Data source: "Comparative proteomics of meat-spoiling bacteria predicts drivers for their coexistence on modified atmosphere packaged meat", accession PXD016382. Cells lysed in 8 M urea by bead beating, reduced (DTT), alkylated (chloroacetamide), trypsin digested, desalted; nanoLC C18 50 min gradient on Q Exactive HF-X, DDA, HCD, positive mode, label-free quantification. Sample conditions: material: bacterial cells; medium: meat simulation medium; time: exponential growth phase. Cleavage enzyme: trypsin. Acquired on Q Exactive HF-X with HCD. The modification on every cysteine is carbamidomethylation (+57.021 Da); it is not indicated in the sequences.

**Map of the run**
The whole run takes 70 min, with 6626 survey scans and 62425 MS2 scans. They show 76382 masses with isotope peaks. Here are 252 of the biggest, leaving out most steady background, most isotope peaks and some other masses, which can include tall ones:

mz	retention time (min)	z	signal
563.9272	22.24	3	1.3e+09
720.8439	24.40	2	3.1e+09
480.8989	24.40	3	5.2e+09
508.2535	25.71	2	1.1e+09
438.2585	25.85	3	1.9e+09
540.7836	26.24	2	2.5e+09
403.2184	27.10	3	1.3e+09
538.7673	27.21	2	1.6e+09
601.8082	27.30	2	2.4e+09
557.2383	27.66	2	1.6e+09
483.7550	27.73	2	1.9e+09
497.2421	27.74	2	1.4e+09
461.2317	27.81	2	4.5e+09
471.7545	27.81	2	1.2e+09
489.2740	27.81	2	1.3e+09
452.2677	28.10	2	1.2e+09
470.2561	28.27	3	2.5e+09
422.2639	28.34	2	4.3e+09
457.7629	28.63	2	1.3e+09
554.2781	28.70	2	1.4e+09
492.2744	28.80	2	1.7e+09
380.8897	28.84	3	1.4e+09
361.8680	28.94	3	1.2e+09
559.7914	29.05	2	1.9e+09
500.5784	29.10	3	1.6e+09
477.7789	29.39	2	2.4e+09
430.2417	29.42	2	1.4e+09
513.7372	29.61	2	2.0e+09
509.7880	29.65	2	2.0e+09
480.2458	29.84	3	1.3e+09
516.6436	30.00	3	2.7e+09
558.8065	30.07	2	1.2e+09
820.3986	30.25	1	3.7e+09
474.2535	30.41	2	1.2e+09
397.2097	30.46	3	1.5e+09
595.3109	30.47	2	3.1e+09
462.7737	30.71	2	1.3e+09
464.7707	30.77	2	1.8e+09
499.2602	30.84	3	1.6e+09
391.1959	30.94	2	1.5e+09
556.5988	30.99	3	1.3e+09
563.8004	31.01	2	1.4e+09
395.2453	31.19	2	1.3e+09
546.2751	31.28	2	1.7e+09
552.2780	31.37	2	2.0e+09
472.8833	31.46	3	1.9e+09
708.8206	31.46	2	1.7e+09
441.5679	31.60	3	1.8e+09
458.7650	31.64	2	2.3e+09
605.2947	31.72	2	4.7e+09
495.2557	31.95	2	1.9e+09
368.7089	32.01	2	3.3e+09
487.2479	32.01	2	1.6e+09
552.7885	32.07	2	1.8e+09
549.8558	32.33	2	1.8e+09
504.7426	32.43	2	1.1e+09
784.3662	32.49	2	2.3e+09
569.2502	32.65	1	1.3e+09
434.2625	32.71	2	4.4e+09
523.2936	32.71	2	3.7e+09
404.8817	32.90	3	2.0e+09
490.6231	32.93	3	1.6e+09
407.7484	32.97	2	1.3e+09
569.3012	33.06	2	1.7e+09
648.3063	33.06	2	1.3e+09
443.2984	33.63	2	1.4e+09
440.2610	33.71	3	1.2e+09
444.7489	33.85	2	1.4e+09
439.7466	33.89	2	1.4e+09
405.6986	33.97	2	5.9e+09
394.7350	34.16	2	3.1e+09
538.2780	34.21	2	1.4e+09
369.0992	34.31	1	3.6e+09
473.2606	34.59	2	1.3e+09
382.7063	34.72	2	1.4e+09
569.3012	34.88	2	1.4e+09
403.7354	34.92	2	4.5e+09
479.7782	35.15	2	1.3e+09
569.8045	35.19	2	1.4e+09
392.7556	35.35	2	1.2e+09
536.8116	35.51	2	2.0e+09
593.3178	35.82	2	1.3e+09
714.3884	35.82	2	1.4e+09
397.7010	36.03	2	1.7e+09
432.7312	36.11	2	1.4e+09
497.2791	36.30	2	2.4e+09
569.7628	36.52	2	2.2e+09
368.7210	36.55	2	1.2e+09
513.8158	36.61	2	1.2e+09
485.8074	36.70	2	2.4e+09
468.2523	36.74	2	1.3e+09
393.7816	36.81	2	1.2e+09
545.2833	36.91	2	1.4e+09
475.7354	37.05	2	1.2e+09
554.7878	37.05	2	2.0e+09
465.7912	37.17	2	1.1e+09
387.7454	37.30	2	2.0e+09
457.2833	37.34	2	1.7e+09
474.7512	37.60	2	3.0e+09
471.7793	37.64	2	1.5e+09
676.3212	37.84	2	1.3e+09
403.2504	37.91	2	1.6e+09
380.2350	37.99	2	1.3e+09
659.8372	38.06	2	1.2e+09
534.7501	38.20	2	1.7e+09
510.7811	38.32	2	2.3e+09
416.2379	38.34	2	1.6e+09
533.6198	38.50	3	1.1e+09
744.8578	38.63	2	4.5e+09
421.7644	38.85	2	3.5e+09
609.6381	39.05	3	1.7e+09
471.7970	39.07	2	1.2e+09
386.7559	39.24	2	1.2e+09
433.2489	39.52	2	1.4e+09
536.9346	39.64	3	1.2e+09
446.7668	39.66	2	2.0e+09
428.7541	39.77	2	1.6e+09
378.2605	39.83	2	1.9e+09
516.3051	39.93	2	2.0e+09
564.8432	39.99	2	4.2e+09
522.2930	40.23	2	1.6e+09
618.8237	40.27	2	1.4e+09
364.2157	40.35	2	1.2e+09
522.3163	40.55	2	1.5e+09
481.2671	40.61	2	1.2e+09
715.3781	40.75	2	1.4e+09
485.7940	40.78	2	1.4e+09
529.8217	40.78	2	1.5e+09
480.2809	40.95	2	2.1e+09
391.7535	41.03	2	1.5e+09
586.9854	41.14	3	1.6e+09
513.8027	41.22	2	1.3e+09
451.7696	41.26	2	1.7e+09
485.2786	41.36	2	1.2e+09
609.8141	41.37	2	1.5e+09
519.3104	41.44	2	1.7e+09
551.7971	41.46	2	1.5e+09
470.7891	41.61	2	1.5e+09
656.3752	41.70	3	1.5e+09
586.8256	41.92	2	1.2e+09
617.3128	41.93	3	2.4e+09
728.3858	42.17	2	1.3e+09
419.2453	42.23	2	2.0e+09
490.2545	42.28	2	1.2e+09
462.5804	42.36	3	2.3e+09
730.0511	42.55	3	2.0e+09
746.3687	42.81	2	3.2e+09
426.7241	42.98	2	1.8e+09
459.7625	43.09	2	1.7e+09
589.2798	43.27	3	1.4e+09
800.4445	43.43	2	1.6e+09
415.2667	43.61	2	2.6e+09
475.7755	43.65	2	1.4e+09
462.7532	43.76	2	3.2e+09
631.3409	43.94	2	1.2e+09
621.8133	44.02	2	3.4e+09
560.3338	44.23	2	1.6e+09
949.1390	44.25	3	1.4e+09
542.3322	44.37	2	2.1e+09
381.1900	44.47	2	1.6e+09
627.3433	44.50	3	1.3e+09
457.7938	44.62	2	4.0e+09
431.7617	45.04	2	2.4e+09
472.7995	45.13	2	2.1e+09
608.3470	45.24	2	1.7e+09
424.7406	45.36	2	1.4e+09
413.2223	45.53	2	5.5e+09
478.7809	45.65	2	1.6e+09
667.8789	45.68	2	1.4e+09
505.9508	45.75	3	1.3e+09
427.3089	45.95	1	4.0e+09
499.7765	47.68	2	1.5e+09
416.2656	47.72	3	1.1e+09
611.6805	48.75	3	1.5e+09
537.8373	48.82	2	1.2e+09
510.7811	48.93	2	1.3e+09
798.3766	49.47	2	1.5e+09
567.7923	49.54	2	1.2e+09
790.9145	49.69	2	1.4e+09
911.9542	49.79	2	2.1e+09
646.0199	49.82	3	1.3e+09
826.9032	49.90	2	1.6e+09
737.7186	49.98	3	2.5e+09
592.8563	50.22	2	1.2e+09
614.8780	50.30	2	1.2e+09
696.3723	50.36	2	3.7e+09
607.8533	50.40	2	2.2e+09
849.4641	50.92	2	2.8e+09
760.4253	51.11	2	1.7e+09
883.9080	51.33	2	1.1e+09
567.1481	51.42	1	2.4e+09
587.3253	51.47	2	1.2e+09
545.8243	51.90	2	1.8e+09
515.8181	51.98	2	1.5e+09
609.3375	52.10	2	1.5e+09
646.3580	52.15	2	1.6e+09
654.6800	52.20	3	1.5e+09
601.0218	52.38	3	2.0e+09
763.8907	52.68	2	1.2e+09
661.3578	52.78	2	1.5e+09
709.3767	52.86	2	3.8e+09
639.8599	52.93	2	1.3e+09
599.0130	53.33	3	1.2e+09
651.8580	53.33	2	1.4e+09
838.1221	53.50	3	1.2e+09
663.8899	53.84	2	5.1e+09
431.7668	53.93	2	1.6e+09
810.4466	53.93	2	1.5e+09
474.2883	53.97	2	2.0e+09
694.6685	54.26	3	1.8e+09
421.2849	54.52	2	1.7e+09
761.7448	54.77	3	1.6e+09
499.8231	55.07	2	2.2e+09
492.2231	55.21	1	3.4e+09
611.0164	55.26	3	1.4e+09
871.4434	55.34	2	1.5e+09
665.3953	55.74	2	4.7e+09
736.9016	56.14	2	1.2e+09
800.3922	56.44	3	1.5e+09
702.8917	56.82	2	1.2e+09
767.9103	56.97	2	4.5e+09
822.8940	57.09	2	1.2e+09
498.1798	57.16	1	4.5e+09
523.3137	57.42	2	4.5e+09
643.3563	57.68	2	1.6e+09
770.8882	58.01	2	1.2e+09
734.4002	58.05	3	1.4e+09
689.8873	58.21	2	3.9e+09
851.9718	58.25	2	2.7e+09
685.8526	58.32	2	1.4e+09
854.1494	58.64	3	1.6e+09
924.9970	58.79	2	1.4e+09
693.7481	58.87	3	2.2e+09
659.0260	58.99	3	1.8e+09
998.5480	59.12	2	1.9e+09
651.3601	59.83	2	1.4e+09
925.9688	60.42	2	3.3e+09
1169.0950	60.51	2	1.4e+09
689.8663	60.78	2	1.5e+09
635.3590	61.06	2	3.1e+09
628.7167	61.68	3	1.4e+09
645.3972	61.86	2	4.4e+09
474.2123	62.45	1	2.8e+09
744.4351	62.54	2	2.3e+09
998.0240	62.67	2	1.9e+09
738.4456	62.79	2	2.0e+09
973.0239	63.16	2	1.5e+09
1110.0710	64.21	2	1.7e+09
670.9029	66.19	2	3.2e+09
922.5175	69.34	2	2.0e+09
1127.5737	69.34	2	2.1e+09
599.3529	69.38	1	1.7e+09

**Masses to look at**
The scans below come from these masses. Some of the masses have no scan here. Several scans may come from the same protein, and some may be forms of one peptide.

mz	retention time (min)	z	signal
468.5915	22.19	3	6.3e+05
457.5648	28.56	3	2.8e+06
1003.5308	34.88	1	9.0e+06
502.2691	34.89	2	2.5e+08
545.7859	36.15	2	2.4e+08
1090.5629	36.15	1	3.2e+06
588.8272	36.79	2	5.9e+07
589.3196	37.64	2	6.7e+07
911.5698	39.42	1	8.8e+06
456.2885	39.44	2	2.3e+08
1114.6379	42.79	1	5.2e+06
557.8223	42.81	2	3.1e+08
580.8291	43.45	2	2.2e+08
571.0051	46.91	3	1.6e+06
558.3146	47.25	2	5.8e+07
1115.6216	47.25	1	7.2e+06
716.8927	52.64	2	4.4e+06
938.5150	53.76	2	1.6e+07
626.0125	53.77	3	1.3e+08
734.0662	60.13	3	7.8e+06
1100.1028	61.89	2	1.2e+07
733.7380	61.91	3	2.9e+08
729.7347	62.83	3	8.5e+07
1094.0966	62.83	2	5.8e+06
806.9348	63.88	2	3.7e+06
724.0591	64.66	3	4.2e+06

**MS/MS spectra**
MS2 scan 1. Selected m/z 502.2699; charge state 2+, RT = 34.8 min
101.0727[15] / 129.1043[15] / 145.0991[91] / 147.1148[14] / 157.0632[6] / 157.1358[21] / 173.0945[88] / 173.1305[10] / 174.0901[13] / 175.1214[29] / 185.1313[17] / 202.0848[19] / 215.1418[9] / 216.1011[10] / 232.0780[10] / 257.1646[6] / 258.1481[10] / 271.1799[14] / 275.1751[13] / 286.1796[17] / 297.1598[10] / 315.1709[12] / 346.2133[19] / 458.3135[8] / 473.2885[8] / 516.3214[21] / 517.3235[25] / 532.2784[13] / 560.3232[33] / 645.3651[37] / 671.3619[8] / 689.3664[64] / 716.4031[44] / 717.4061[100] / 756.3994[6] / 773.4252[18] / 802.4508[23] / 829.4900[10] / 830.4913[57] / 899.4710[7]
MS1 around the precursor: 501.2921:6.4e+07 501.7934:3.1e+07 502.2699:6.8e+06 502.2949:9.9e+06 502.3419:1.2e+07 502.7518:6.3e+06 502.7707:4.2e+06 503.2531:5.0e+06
Top hit: NSIESAINR
Certainty: 0.99
Lower-ranked matches: nothing close
Peak assignments: 175.1214 = y_1, 473.2885 = y_4, 560.3232 = y_5, 689.3664 = y_6, 802.4508 = y_7, 202.0848 = b_2, 315.1709 = b_3, 671.3619 = y_6-H2O, 297.1598 = b_3-H2O, 174.0901 = a_2

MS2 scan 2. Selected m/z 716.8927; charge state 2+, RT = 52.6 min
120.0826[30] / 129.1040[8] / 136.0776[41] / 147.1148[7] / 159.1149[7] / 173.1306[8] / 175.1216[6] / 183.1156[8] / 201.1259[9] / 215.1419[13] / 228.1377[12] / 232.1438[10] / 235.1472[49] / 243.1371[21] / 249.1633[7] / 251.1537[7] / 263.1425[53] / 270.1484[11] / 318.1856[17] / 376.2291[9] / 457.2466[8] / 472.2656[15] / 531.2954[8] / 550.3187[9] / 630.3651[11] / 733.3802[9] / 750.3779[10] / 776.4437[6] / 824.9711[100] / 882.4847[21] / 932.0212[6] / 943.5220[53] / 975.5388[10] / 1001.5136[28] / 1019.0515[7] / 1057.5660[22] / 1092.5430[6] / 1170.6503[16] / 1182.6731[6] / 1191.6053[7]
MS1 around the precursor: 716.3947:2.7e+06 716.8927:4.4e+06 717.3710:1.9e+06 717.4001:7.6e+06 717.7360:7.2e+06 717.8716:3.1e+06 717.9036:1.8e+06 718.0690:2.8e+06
Top hit: VYLNPIQETLDK
Certainty: 0.90
Lower-ranked matches: nothing close
Peak assignments: 147.1148 = y_1, 733.3802 = y_6, 943.5220 = y_8, 472.2656 = y_8++, 1057.5660 = y_9, 1170.6503 = y_10, 263.1425 = b_2, 376.2291 = b_3, 129.1040 = y_1-H2O, 235.1472 = a_2, 136.0776 = imm. Y

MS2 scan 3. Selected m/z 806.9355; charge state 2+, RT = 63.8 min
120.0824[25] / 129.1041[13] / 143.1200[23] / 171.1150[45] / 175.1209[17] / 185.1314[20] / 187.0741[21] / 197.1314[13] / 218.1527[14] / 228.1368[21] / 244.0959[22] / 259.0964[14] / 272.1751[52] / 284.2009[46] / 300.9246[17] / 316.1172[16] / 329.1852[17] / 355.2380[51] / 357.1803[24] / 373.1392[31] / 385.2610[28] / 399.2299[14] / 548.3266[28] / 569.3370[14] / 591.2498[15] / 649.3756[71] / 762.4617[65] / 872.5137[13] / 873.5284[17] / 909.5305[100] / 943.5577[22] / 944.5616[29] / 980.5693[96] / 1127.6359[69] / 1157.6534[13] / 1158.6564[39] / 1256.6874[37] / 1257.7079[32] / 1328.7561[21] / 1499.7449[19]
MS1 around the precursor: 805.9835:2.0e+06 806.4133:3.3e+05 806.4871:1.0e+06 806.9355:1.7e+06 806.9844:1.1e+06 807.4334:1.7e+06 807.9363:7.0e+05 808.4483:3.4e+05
Top hit: IGGEEFAFLTYLPR
Certainty: 0.99
Lower-ranked matches: nothing close
Peak assignments: 175.1209 = y_1, 272.1751 = y_2, 385.2610 = y_3, 548.3266 = y_4, 649.3756 = y_5, 762.4617 = y_6, 909.5305 = y_7, 980.5693 = y_8, 1127.6359 = y_9, 1256.6874 = y_10, 171.1150 = b_2, 228.1368 = b_3, 357.1803 = b_4, 143.1200 = a_2, 329.1852 = a_4, 187.0741 = GE internal, 244.0959 = GGE internal, 259.0964 = EE internal, 316.1172 = GEE internal, 373.1392 = GGEE internal, 120.0824 = imm. F
Likely co-fragmented peptide: AVIAVDVAILDEAIAK, charge 2, m/z 805.98; its peaks: 218.1527 = y_2, 284.2009 = b_3, 355.2380 = b_4, 569.3370 = b_6, 872.5137 = y_8, 943.5577 = y_9, 1157.6534 = y_11

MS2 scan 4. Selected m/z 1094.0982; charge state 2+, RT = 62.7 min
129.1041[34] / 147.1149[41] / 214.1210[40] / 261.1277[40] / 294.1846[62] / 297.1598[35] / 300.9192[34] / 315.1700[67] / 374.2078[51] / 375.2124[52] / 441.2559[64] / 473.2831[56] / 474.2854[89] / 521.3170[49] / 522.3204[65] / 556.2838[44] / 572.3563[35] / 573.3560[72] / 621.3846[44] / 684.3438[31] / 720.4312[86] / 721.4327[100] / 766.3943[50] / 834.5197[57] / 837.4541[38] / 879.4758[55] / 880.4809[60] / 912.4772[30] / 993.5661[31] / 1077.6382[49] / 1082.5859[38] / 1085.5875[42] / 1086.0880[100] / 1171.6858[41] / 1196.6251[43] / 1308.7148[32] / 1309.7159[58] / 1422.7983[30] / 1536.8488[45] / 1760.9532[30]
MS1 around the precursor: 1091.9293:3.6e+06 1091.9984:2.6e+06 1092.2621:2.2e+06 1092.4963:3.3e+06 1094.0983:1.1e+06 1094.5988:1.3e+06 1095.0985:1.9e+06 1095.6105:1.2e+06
Top hit: VNTISHNILNGLNLQDFFK
Certainty: 0.99
Lower-ranked matches: nothing close
Peak assignments: 147.1149 = y_1, 294.1846 = y_2, 441.2559 = y_3, 556.2838 = y_4, 684.3438 = y_5, 1308.7148 = y_11, 214.1210 = b_2, 315.1700 = b_3, 766.3943 = b_7, 879.4758 = b_8, 129.1041 = y_1-H2O, 297.1598 = b_3-H2O, 1085.5875 = prec-NH3++, 880.4809 = b_8 iso1, 1086.0880 = prec-NH3++ iso1

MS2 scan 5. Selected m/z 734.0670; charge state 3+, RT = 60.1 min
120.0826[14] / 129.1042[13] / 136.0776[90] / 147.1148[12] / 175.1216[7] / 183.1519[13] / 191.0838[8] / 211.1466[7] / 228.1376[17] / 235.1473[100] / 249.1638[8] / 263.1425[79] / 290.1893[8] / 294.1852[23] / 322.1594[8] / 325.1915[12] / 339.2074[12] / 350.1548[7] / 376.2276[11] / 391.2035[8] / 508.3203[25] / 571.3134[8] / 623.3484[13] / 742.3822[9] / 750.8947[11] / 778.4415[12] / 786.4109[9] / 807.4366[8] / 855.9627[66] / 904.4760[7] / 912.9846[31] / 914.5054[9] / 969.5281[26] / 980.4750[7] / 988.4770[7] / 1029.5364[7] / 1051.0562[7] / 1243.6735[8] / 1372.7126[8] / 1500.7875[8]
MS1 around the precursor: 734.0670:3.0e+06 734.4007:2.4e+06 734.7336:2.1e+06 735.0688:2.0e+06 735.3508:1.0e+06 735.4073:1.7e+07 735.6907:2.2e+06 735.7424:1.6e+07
Against scan 2, the neutral mass is about 767.41 Da heavier. The peaks in common include that scan's b_2, b_3 and y_1. Shifted by that mass, divided by the ion's charge: that scan's y_6 to 1500.7875 (y_12 here), y_8++ to 855.9627 (y_14++ here).
Top hit: VYLNPIQETLDKYN[Deamidated]TIFK
Certainty: 0.99
Lower-ranked matches: nothing close
Peak assignments: 147.1148 = y_1, 294.1852 = y_2, 508.3203 = y_4, 623.3484 = y_5, 786.4109 = y_6, 914.5054 = y_7, 1029.5364 = y_8, 1243.6735 = y_10, 1372.7126 = y_11, 1500.7875 = y_12, 750.8947 = y_12++, 807.4366 = y_13++, 855.9627 = y_14++, 912.9846 = y_15++, 969.5281 = y_16++, 1051.0562 = y_17++, 263.1425 = b_2, 376.2276 = b_3, 129.1042 = y_1-H2O, 742.3822 = y_12-NH3++, 904.4760 = y_15-NH3++, 235.1473 = a_2, 183.1519 = PI-CO internal, 211.1466 = PI internal, 228.1376 = LN internal, 325.1915 = LNP internal, 339.2074 = PIQ internal, 391.2035 = YLN internal, 120.0826 = imm. F, 136.0776 = imm. Y

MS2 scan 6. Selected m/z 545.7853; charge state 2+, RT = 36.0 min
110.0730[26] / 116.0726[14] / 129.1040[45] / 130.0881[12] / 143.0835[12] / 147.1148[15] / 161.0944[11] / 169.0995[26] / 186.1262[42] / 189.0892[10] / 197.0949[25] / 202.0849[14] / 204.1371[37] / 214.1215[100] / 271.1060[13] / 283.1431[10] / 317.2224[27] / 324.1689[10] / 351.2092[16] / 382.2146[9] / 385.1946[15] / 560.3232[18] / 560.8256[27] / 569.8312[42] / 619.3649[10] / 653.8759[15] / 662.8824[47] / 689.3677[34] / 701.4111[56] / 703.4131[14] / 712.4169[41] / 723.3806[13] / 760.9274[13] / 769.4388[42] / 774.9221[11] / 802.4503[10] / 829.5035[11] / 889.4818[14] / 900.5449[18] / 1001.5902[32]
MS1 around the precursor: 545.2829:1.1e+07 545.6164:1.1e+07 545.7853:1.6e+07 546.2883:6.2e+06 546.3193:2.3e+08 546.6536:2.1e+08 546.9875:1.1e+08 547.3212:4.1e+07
Against scan 1, this peptide measures about 87.03 Da heavier. Shared peaks include that scan's y_5, y_6 and y_7.
Top hit: SNSIESAINR
Certainty: 0.90
Lower-ranked matches: nothing close
Peak assignments: 560.3232 = y_5, 689.3677 = y_6, 802.4503 = y_7, 889.4818 = y_8, 202.0849 = b_2, 271.1060 = b_3-H2O
Likely co-fragmented peptide: VNVSVHTAKPGMVIGK, charge 3, m/z 546.32; its peaks: 147.1148 = y_1, 204.1371 = y_2, 214.1215 = b_2, 317.2224 = y_3, 701.4111 = y_7, 829.5035 = y_8, 900.5449 = y_9, 1001.5902 = y_10

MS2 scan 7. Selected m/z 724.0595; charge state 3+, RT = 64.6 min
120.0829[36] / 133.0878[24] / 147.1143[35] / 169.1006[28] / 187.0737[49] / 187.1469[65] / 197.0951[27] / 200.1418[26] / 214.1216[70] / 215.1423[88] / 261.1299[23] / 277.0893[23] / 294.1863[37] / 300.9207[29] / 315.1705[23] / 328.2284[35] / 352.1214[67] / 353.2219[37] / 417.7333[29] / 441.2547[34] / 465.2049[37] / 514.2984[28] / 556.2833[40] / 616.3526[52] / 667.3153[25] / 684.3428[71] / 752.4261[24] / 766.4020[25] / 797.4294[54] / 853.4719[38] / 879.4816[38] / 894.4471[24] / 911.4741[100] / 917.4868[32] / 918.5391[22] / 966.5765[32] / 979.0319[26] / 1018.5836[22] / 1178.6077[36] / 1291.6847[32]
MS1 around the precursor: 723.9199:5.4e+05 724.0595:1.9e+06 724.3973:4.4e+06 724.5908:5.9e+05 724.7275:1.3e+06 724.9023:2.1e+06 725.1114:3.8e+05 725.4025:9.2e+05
Compared with scan 4, this peptide measures about 17.03 Da lighter. Shared peaks include scan 4's b_2, b_3, b_8, y_1, y_2, y_3, y_4 and y_5. Shifted by that mass: scan 4's y_11 to 1291.6847.
Top hit: VNTISHNILN[Ammonia-loss]GLNLQDFFK
Certainty: 0.70
Lower-ranked matches: something else (confidence 0.30)
Peak assignments: 147.1143 = y_1, 294.1863 = y_2, 441.2547 = y_3, 556.2833 = y_4, 684.3428 = y_5, 797.4294 = y_6, 911.4741 = y_7, 1178.6077 = y_10, 1291.6847 = y_11, 979.0319 = y_17++, 214.1216 = b_2, 315.1705 = b_3, 879.4816 = b_8, 667.3153 = y_5-NH3, 894.4471 = y_7-NH3, 197.0951 = b_2-NH3, 187.1469 = TI-CO internal, 215.1423 = TI internal, 120.0829 = imm. F

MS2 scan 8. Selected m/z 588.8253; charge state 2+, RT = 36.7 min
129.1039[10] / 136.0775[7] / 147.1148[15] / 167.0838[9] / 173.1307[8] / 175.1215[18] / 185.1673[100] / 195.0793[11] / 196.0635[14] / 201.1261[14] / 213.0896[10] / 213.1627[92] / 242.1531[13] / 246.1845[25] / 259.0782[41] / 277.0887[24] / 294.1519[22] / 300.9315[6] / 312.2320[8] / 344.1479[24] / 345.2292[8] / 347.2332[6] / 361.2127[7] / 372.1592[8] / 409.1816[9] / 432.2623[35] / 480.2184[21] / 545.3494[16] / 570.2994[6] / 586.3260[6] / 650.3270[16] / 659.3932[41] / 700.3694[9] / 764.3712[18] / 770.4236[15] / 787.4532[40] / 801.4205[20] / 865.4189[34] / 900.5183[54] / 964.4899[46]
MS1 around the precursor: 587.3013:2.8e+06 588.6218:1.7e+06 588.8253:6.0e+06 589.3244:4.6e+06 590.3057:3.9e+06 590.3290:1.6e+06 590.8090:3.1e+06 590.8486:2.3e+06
Top hit: IVVTNGIADM[Oxidation]K
Certainty: 0.99
Lower-ranked matches: nothing close
Peak assignments: 147.1148 = y_1, 294.1519 = y_2, 409.1816 = y_3, 480.2184 = y_4, 650.3270 = y_6, 764.3712 = y_7, 865.4189 = y_8, 964.4899 = y_9, 213.1627 = b_2, 312.2320 = b_3, 129.1039 = y_1-H2O, 586.3260 = y_6-CH4SO, 700.3694 = y_7-CH4SO, 801.4205 = y_8-CH4SO, 185.1673 = a_2, 173.1307 = VT-CO internal, 201.1261 = VT internal, 242.1531 = GIA internal

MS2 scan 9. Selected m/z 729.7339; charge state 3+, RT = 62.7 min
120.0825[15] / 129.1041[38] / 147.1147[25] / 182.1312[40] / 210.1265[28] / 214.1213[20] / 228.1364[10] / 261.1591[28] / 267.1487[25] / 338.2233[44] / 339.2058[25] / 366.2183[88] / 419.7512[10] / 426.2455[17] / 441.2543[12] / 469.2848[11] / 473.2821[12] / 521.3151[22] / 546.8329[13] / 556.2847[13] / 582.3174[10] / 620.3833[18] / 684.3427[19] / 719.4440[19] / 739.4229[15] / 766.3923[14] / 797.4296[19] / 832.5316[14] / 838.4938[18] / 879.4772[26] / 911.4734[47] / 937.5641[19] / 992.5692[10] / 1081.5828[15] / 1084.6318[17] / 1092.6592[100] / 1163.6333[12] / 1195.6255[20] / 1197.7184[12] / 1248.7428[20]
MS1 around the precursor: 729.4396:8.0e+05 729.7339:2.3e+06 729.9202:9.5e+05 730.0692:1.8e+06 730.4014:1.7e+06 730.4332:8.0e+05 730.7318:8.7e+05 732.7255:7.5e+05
Same neutral mass as scan 4, at another charge and at about the same time. The peaks in common include that scan's b_2, b_7, b_8, y_1, y_3, y_4 and y_5.
Top hit: VNTISHNILNGLNLQDFFK
Certainty: 0.99
Lower-ranked matches: nothing close
Peak assignments: 147.1147 = y_1, 441.2543 = y_3, 556.2847 = y_4, 684.3427 = y_5, 797.4296 = y_6, 911.4734 = y_7, 1081.5828 = y_9, 1195.6255 = y_10, 214.1213 = b_2, 766.3923 = b_7, 879.4772 = b_8, 992.5692 = b_9, 1163.6333 = b_11, 582.3174 = b_11++, 129.1041 = y_1-H2O, 469.2848 = LNLQ internal, 120.0825 = imm. F

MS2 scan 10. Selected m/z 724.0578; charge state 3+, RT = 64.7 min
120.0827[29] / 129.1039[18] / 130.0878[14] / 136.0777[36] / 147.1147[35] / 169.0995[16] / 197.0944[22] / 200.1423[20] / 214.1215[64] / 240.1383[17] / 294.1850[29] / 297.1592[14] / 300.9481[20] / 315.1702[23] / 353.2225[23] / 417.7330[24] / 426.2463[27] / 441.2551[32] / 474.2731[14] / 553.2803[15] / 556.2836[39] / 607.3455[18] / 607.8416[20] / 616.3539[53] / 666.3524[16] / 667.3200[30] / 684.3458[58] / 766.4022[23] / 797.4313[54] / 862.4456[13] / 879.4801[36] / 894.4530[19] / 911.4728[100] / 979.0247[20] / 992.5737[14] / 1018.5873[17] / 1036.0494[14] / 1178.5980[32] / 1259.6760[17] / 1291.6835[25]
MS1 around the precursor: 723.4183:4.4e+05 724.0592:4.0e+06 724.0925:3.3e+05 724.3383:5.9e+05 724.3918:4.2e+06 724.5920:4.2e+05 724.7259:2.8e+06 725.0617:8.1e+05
Relative to scan 9, this peptide measures about 17.03 Da lighter. Shared peaks include that scan's b_8, b_9, y_1, y_3, y_4, y_5, y_6 and y_7. Shifted by that mass: that scan's y_10 to 1178.5980.
Top hit: VNTISHNILN[Ammonia-loss]GLNLQDFFK
Certainty: 0.70
Lower-ranked matches: something else (confidence 0.30)
Peak assignments: 147.1147 = y_1, 294.1850 = y_2, 441.2551 = y_3, 556.2836 = y_4, 684.3458 = y_5, 797.4313 = y_6, 911.4728 = y_7, 1178.5980 = y_10, 1291.6835 = y_11, 979.0247 = y_17++, 1036.0494 = y_18++, 214.1215 = b_2, 315.1702 = b_3, 879.4801 = b_8, 992.5737 = b_9, 129.1039 = y_1-H2O, 130.0878 = y_1-NH3, 667.3200 = y_5-NH3, 894.4530 = y_7-NH3, 197.0944 = b_2-NH3, 297.1592 = b_3-H2O, 862.4456 = b_8-NH3, 120.0827 = imm. F

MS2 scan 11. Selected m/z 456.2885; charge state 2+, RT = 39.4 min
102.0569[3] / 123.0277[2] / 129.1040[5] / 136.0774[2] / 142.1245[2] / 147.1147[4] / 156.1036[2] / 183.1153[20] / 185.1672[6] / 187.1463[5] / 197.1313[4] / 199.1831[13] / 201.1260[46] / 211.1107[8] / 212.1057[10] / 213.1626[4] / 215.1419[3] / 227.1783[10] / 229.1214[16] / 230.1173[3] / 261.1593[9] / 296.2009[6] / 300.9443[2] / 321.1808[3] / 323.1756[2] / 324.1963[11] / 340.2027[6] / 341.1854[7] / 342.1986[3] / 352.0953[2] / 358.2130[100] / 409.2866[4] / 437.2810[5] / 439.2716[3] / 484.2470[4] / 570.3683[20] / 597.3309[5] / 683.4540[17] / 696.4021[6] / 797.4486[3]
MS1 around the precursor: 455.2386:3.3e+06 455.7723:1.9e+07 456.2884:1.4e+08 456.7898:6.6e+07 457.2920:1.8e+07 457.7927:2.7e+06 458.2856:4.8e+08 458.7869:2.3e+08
Top hit: EVIIVPNK
Certainty: 0.90
Lower-ranked matches: nothing close
Peak assignments: 147.1147 = y_1, 261.1593 = y_2, 358.2130 = y_3, 570.3683 = y_5, 683.4540 = y_6, 229.1214 = b_2, 129.1040 = y_1-H2O, 340.2027 = y_3-H2O, 341.1854 = y_3-NH3, 439.2716 = y_4-H2O, 211.1107 = b_2-H2O, 324.1963 = b_3-H2O, 437.2810 = b_4-H2O, 102.0569 = a_1, 201.1260 = a_2, 185.1672 = VI-CO internal, 197.1313 = VP internal, 199.1831 = II-CO internal, 212.1057 = PN internal, 213.1626 = VI internal, 227.1783 = II internal

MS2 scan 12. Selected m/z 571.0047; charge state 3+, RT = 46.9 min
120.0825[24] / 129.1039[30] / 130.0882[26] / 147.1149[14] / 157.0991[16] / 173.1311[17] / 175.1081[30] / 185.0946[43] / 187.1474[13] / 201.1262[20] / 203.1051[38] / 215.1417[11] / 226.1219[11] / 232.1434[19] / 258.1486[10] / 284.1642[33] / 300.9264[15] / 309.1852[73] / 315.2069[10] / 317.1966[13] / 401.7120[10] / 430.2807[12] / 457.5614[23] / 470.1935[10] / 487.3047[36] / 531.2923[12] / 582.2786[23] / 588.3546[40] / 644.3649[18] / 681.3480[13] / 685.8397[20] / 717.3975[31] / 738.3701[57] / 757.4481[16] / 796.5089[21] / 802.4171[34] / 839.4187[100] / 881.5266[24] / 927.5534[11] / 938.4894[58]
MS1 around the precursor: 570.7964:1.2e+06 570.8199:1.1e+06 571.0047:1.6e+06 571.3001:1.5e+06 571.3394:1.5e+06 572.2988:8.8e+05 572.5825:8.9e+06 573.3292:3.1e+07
Top hit: LGPTVKN[Deamidated]GIIETGLAAR
Certainty: 0.75
Lower-ranked matches: something else (confidence 0.25)
Peak assignments: 317.1966 = y_3, 430.2807 = y_4, 487.3047 = y_5, 588.3546 = y_6, 717.3975 = y_7, 881.5266 = b_9

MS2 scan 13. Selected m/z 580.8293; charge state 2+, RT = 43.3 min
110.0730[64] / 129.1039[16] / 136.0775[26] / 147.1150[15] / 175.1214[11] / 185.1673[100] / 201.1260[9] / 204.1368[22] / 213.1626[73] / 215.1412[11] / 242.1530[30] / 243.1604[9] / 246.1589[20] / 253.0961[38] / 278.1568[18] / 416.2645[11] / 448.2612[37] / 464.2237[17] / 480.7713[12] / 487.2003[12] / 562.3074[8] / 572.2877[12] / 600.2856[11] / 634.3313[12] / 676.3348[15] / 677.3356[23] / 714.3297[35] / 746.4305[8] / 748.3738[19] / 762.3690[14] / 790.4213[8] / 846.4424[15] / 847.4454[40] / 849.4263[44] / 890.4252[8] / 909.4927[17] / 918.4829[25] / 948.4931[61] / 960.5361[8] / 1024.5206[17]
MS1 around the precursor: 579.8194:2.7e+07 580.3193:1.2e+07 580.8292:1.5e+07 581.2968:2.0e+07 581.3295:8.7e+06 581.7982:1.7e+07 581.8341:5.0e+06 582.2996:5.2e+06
Compared with scan 8, this peptide measures about 15.99 Da lighter. Shared peaks include that scan's b_2 and y_1. Shifted by that mass: that scan's y_2 to 278.1568, y_4 to 464.2237, y_6 to 634.3313, y_7 to 748.3738, y_8 to 849.4263.
Top hit: IVVTNGIADMK
Certainty: 0.99
Lower-ranked matches: nothing close
Peak assignments: 147.1150 = y_1, 278.1568 = y_2, 464.2237 = y_4, 634.3313 = y_6, 748.3738 = y_7, 849.4263 = y_8, 948.4931 = y_9, 213.1626 = b_2, 129.1039 = y_1-H2O, 185.1673 = a_2, 242.1530 = GIA internal
Likely co-fragmented peptide: HDYALNPFGK, charge 2, m/z 581.30; its peaks: 204.1368 = y_2, 253.0961 = b_2, 448.2612 = y_4, 487.2003 = b_4, 562.3074 = y_5, 600.2856 = b_5, 714.3297 = b_6, 746.4305 = y_7, 909.4927 = y_8, 1024.5206 = y_9

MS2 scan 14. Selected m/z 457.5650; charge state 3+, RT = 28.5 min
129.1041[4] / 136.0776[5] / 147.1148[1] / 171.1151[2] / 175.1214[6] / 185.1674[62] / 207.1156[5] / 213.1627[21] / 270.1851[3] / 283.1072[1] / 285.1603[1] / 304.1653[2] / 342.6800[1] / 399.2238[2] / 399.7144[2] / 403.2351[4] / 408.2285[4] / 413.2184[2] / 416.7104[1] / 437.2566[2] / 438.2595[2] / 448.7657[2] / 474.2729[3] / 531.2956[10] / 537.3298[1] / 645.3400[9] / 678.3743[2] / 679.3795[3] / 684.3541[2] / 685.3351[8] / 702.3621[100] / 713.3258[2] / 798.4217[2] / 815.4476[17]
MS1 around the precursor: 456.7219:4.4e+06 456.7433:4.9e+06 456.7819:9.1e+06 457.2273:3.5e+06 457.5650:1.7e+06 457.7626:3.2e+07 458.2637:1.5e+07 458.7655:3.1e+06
Top hit: unknown

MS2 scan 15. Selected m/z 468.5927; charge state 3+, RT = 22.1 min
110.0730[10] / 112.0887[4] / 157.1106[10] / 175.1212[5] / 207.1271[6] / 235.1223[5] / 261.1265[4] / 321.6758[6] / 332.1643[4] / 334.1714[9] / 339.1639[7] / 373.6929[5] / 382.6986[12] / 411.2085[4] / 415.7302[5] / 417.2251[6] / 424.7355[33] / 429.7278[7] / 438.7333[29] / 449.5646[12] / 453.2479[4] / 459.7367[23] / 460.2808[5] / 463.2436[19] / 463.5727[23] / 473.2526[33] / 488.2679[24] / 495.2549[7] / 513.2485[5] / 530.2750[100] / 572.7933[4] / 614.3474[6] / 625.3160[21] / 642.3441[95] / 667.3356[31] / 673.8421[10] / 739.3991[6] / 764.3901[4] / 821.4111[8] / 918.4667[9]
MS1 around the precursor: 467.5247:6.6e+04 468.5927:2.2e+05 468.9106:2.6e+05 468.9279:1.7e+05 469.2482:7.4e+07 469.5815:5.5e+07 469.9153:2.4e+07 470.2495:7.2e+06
Top hit: no peptide assigned

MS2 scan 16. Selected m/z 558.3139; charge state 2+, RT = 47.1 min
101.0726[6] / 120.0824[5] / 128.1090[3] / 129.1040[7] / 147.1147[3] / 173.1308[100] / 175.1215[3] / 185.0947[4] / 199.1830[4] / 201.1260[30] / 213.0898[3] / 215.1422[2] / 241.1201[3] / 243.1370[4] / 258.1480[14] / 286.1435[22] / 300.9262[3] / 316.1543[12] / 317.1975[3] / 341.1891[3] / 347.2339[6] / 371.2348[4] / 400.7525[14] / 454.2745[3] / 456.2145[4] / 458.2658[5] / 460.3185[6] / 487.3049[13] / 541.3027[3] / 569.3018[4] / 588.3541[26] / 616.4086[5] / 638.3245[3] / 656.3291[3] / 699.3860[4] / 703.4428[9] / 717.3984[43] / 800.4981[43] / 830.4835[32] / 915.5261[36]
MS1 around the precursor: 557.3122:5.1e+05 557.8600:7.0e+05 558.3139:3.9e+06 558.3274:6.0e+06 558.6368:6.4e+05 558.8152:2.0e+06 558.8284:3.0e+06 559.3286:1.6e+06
Top hit: N[Deamidated]GIIETGLAAR
Certainty: 0.98
Lower-ranked matches: nothing close
Peak assignments: 175.1215 = y_1, 317.1975 = y_3, 487.3049 = y_5, 588.3541 = y_6, 717.3984 = y_7, 830.4835 = y_8, 286.1435 = b_3, 699.3860 = y_7-H2O, 258.1480 = a_3

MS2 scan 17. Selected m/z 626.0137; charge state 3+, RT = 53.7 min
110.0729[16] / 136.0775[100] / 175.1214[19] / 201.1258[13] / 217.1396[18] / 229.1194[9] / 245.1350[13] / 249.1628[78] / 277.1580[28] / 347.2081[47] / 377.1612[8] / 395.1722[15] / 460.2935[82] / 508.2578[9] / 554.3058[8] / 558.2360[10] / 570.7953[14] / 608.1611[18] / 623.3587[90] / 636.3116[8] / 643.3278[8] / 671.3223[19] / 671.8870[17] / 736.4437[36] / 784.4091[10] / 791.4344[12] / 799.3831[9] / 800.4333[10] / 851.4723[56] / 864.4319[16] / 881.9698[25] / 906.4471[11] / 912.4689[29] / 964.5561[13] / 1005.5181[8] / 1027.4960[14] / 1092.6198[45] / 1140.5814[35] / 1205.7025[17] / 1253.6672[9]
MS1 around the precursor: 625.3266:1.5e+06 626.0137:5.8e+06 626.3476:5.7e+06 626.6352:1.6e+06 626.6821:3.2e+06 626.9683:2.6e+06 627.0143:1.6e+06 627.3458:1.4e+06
Top hit: IYEQHLGAIDLYLTAR
Certainty: 0.99
Lower-ranked matches: nothing close
Peak assignments: 175.1214 = y_1, 347.2081 = y_3, 460.2935 = y_4, 623.3587 = y_5, 736.4437 = y_6, 851.4723 = y_7, 964.5561 = y_8, 1092.6198 = y_10, 1205.7025 = y_11, 671.8870 = y_12++, 800.4333 = y_14++, 881.9698 = y_15++, 277.1580 = b_2, 671.3223 = b_5, 784.4091 = b_6, 912.4689 = b_8, 1140.5814 = b_10, 570.7953 = b_10++, 1253.6672 = b_11, 791.4344 = y_14-H2O++, 249.1628 = a_2, 643.3278 = a_5, 201.1258 = ID-CO internal, 229.1194 = ID internal, 377.1612 = EQH-H2O internal, 395.1722 = EQH internal, 508.2578 = EQHL internal, 558.2360 = YEQH internal, 110.0729 = imm. H, 136.0775 = imm. Y

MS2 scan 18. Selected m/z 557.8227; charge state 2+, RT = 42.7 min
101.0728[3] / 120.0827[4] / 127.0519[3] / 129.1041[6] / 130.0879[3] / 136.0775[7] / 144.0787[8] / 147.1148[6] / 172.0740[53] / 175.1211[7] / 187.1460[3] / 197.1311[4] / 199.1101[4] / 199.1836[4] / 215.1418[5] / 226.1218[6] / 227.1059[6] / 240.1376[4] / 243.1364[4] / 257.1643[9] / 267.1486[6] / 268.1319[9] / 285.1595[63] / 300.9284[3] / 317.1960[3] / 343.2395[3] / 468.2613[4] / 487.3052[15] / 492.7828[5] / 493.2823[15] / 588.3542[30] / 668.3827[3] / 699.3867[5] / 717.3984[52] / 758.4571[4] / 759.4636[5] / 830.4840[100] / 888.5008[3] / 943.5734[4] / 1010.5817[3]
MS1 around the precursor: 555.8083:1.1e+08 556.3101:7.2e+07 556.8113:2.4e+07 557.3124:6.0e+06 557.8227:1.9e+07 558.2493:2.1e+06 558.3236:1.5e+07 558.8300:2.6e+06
Against scan 16, the neutral mass is about 0.98 Da lighter. The peaks in common include scan 16's y_1, y_3, y_5, y_6, y_7 and y_8. Shifted by that mass: that scan's b_3 to 285.1595.
Top hit: NGIIETGLAAR
Certainty: 0.99
Lower-ranked matches: nothing close
Peak assignments: 175.1211 = y_1, 317.1960 = y_3, 487.3052 = y_5, 588.3542 = y_6, 717.3984 = y_7, 830.4840 = y_8, 943.5734 = y_9, 172.0740 = b_2, 285.1595 = b_3, 699.3867 = y_7-H2O, 267.1486 = b_3-H2O, 268.1319 = b_3-NH3, 144.0787 = a_2, 257.1643 = a_3, 215.1418 = IE-CO internal, 243.1364 = IE internal

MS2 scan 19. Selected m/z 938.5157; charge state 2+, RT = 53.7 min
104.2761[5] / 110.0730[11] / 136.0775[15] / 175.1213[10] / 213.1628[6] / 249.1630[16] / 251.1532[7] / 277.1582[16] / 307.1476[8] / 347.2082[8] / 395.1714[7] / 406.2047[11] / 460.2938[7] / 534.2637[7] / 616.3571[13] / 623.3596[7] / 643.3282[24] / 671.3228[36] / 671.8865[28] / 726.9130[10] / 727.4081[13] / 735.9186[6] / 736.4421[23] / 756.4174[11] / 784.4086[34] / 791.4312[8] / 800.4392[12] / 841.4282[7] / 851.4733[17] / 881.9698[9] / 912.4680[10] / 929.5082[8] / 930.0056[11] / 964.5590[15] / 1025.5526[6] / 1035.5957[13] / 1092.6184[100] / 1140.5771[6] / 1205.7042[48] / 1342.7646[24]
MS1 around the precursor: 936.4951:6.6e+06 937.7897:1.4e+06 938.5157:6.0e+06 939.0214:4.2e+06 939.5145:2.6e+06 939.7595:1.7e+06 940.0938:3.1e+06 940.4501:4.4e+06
The same neutral mass as scan 17, in a different charge state and at about the same time. The peaks in common include scan 17's y_6, y_7, y_8, y_10, y_11, y_12++, y_14++ and y_15++.
Top hit: IYEQHLGAIDLYLTAR
Certainty: 0.99
Lower-ranked matches: nothing close
Peak assignments: 175.1213 = y_1, 347.2082 = y_3, 460.2938 = y_4, 623.3596 = y_5, 736.4421 = y_6, 851.4733 = y_7, 964.5590 = y_8, 1035.5957 = y_9, 1092.6184 = y_10, 1205.7042 = y_11, 1342.7646 = y_12, 671.8865 = y_12++, 735.9186 = y_13++, 800.4392 = y_14++, 881.9698 = y_15++, 277.1582 = b_2, 406.2047 = b_3, 534.2637 = b_4, 671.3228 = b_5, 784.4086 = b_6, 841.4282 = b_7, 912.4680 = b_8, 1025.5526 = b_9, 1140.5771 = b_10, 726.9130 = y_13-H2O++, 727.4081 = y_13-NH3++, 791.4312 = y_14-H2O++, 249.1630 = a_2, 643.3282 = a_5, 756.4174 = a_6, 929.5082 = prec-H2O++, 930.0056 = prec-NH3++, 251.1532 = HL internal, 395.1714 = EQH internal, 110.0730 = imm. H, 136.0775 = imm. Y

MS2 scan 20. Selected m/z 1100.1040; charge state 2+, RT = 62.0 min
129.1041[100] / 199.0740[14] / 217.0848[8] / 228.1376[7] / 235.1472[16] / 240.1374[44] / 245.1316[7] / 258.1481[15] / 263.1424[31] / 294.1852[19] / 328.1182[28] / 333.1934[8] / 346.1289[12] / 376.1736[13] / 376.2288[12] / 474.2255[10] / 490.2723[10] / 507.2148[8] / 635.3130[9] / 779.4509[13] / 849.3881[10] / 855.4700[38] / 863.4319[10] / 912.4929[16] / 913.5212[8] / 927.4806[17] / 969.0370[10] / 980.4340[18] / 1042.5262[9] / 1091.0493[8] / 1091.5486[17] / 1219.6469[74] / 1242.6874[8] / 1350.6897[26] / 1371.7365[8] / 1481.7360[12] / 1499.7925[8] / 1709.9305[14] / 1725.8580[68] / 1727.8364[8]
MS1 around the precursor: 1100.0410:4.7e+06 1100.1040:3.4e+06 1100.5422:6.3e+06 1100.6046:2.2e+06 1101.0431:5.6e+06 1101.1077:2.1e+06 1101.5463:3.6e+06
Relative to scan 5, this peptide measures about 0.99 Da lighter. The peaks in common include scan 5's b_2, b_3 and y_2. Moved by the same mass, divided by the ion's charge: scan 5's y_7 to 913.5212, y_10 to 1242.6874, y_11 to 1371.7365, y_12 to 1499.7925, y_14++ to 855.4700.
Top hit: VYLNPIQETLDKYNTIFK
Certainty: 0.90
Lower-ranked matches: nothing close
Peak assignments: 294.1852 = y_2, 913.5212 = y_7, 1242.6874 = y_10, 1371.7365 = y_11, 1499.7925 = y_12, 1709.9305 = y_14, 855.4700 = y_14++, 912.4929 = y_15++, 969.0370 = y_16++, 263.1424 = b_2, 376.2288 = b_3, 490.2723 = b_4, 129.1041 = y_1-H2O, 245.1316 = b_2-H2O, 235.1472 = a_2

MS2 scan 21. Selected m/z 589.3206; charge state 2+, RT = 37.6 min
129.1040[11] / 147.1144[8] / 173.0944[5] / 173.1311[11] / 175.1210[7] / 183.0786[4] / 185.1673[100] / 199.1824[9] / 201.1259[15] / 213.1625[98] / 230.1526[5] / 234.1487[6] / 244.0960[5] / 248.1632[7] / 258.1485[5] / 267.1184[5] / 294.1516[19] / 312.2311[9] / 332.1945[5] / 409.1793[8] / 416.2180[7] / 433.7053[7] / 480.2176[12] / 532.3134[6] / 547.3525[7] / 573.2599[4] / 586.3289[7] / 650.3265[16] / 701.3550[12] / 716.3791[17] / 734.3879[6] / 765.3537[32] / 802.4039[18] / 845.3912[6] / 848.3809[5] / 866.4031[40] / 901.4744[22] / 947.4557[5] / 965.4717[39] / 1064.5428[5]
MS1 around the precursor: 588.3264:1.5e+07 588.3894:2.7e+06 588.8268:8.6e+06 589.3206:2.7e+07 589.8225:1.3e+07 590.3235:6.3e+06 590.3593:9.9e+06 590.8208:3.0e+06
Relative to scan 8, the neutral mass is about 0.99 Da heavier. The peaks in common include scan 8's b_2, b_3, y_1, y_2, y_3, y_4 and y_6. Shifted by that mass: scan 8's y_7 to 765.3537, y_8 to 866.4031, y_9 to 965.4717.
Top hit: IVVTN[Deamidated]GIADM[Oxidation]K
Certainty: 0.99
Lower-ranked matches: nothing close
Peak assignments: 147.1144 = y_1, 294.1516 = y_2, 409.1793 = y_3, 480.2176 = y_4, 650.3265 = y_6, 765.3537 = y_7, 866.4031 = y_8, 433.7053 = y_8++, 965.4717 = y_9, 1064.5428 = y_10, 213.1625 = b_2, 312.2311 = b_3, 129.1040 = y_1-H2O, 230.1526 = y_2-CH4SO, 416.2180 = y_4-CH4SO, 586.3289 = y_6-CH4SO, 701.3550 = y_7-CH4SO, 802.4039 = y_8-CH4SO, 901.4744 = y_9-CH4SO, 947.4557 = y_9-H2O, 185.1673 = a_2, 173.1311 = VT-CO internal, 201.1259 = VT internal

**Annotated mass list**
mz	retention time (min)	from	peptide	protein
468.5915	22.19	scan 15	unassigned	-
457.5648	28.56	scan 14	unassigned	-
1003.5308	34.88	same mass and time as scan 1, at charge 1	NSIESAINR	Peptidoglycan binding domain protein (A0A1Z5AWZ2)
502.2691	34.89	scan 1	NSIESAINR	Peptidoglycan binding domain protein (A0A1Z5AWZ2)
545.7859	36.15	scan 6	SNSIESAINR	Peptidoglycan binding domain protein (A0A1Z5AWZ2)
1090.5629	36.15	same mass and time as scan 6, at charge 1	SNSIESAINR	Peptidoglycan binding domain protein (A0A1Z5AWZ2)
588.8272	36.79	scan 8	IVVTNGIADM[Oxidation]K	Peptidoglycan binding domain protein (A0A1Z5AWZ2)
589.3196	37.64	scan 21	IVVTN[Deamidated]GIADM[Oxidation]K	Peptidoglycan binding domain protein (A0A1Z5AWZ2)
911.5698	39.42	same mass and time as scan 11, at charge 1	EVIIVPNK	Peptidoglycan binding domain protein (A0A1Z5AWZ2)
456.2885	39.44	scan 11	EVIIVPNK	Peptidoglycan binding domain protein (A0A1Z5AWZ2)
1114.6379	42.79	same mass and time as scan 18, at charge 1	NGIIETGLAAR	Peptidoglycan binding domain protein (A0A1Z5AWZ2)
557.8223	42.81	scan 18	NGIIETGLAAR	Peptidoglycan binding domain protein (A0A1Z5AWZ2)
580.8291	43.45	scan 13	IVVTNGIADMK	Peptidoglycan binding domain protein (A0A1Z5AWZ2)
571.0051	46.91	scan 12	LGPTVKN[Deamidated]GIIETGLAAR (uncertain)	Peptidoglycan binding domain protein (A0A1Z5AWZ2), if the peptide is right
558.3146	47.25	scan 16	N[Deamidated]GIIETGLAAR	Peptidoglycan binding domain protein (A0A1Z5AWZ2)
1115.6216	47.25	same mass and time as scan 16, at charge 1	N[Deamidated]GIIETGLAAR	Peptidoglycan binding domain protein (A0A1Z5AWZ2)
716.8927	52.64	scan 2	VYLNPIQETLDK	Peptidoglycan binding domain protein (A0A1Z5AWZ2)
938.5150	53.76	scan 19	IYEQHLGAIDLYLTAR	Peptidoglycan binding domain protein (A0A1Z5AWZ2)
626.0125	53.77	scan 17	IYEQHLGAIDLYLTAR	Peptidoglycan binding domain protein (A0A1Z5AWZ2)
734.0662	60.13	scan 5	VYLNPIQETLDKYN[Deamidated]TIFK	Peptidoglycan binding domain protein (A0A1Z5AWZ2)
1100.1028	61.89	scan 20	VYLNPIQETLDKYNTIFK	Peptidoglycan binding domain protein (A0A1Z5AWZ2)
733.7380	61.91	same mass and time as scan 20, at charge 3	VYLNPIQETLDKYNTIFK	Peptidoglycan binding domain protein (A0A1Z5AWZ2)
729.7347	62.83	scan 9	VNTISHNILNGLNLQDFFK	Peptidoglycan binding domain protein (A0A1Z5AWZ2)
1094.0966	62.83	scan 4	VNTISHNILNGLNLQDFFK	Peptidoglycan binding domain protein (A0A1Z5AWZ2)
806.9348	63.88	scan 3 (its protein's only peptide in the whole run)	IGGEEFAFLTYLPR	GGDEF domain-containing protein (A0AAW9JT10) (rests on one peptide)
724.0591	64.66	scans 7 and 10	VNTISHNILN[Ammonia-loss]GLNLQDFFK (uncertain)	Peptidoglycan binding domain protein (A0A1Z5AWZ2), if the peptide is right

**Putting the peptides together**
- Scans 1, 2, 4, 5, 6, 8, 9, 11, 13, 16, 17, 18, 19, 20 and 21: 9 peptides of Peptidoglycan binding domain protein (BN424_mp0035, A0A1Z5AWZ2). These scans cover residues 249-291, 305-333, 337-346 and 353-363 of its 471 residues. Scans 7, 10 and 12 may belong here too.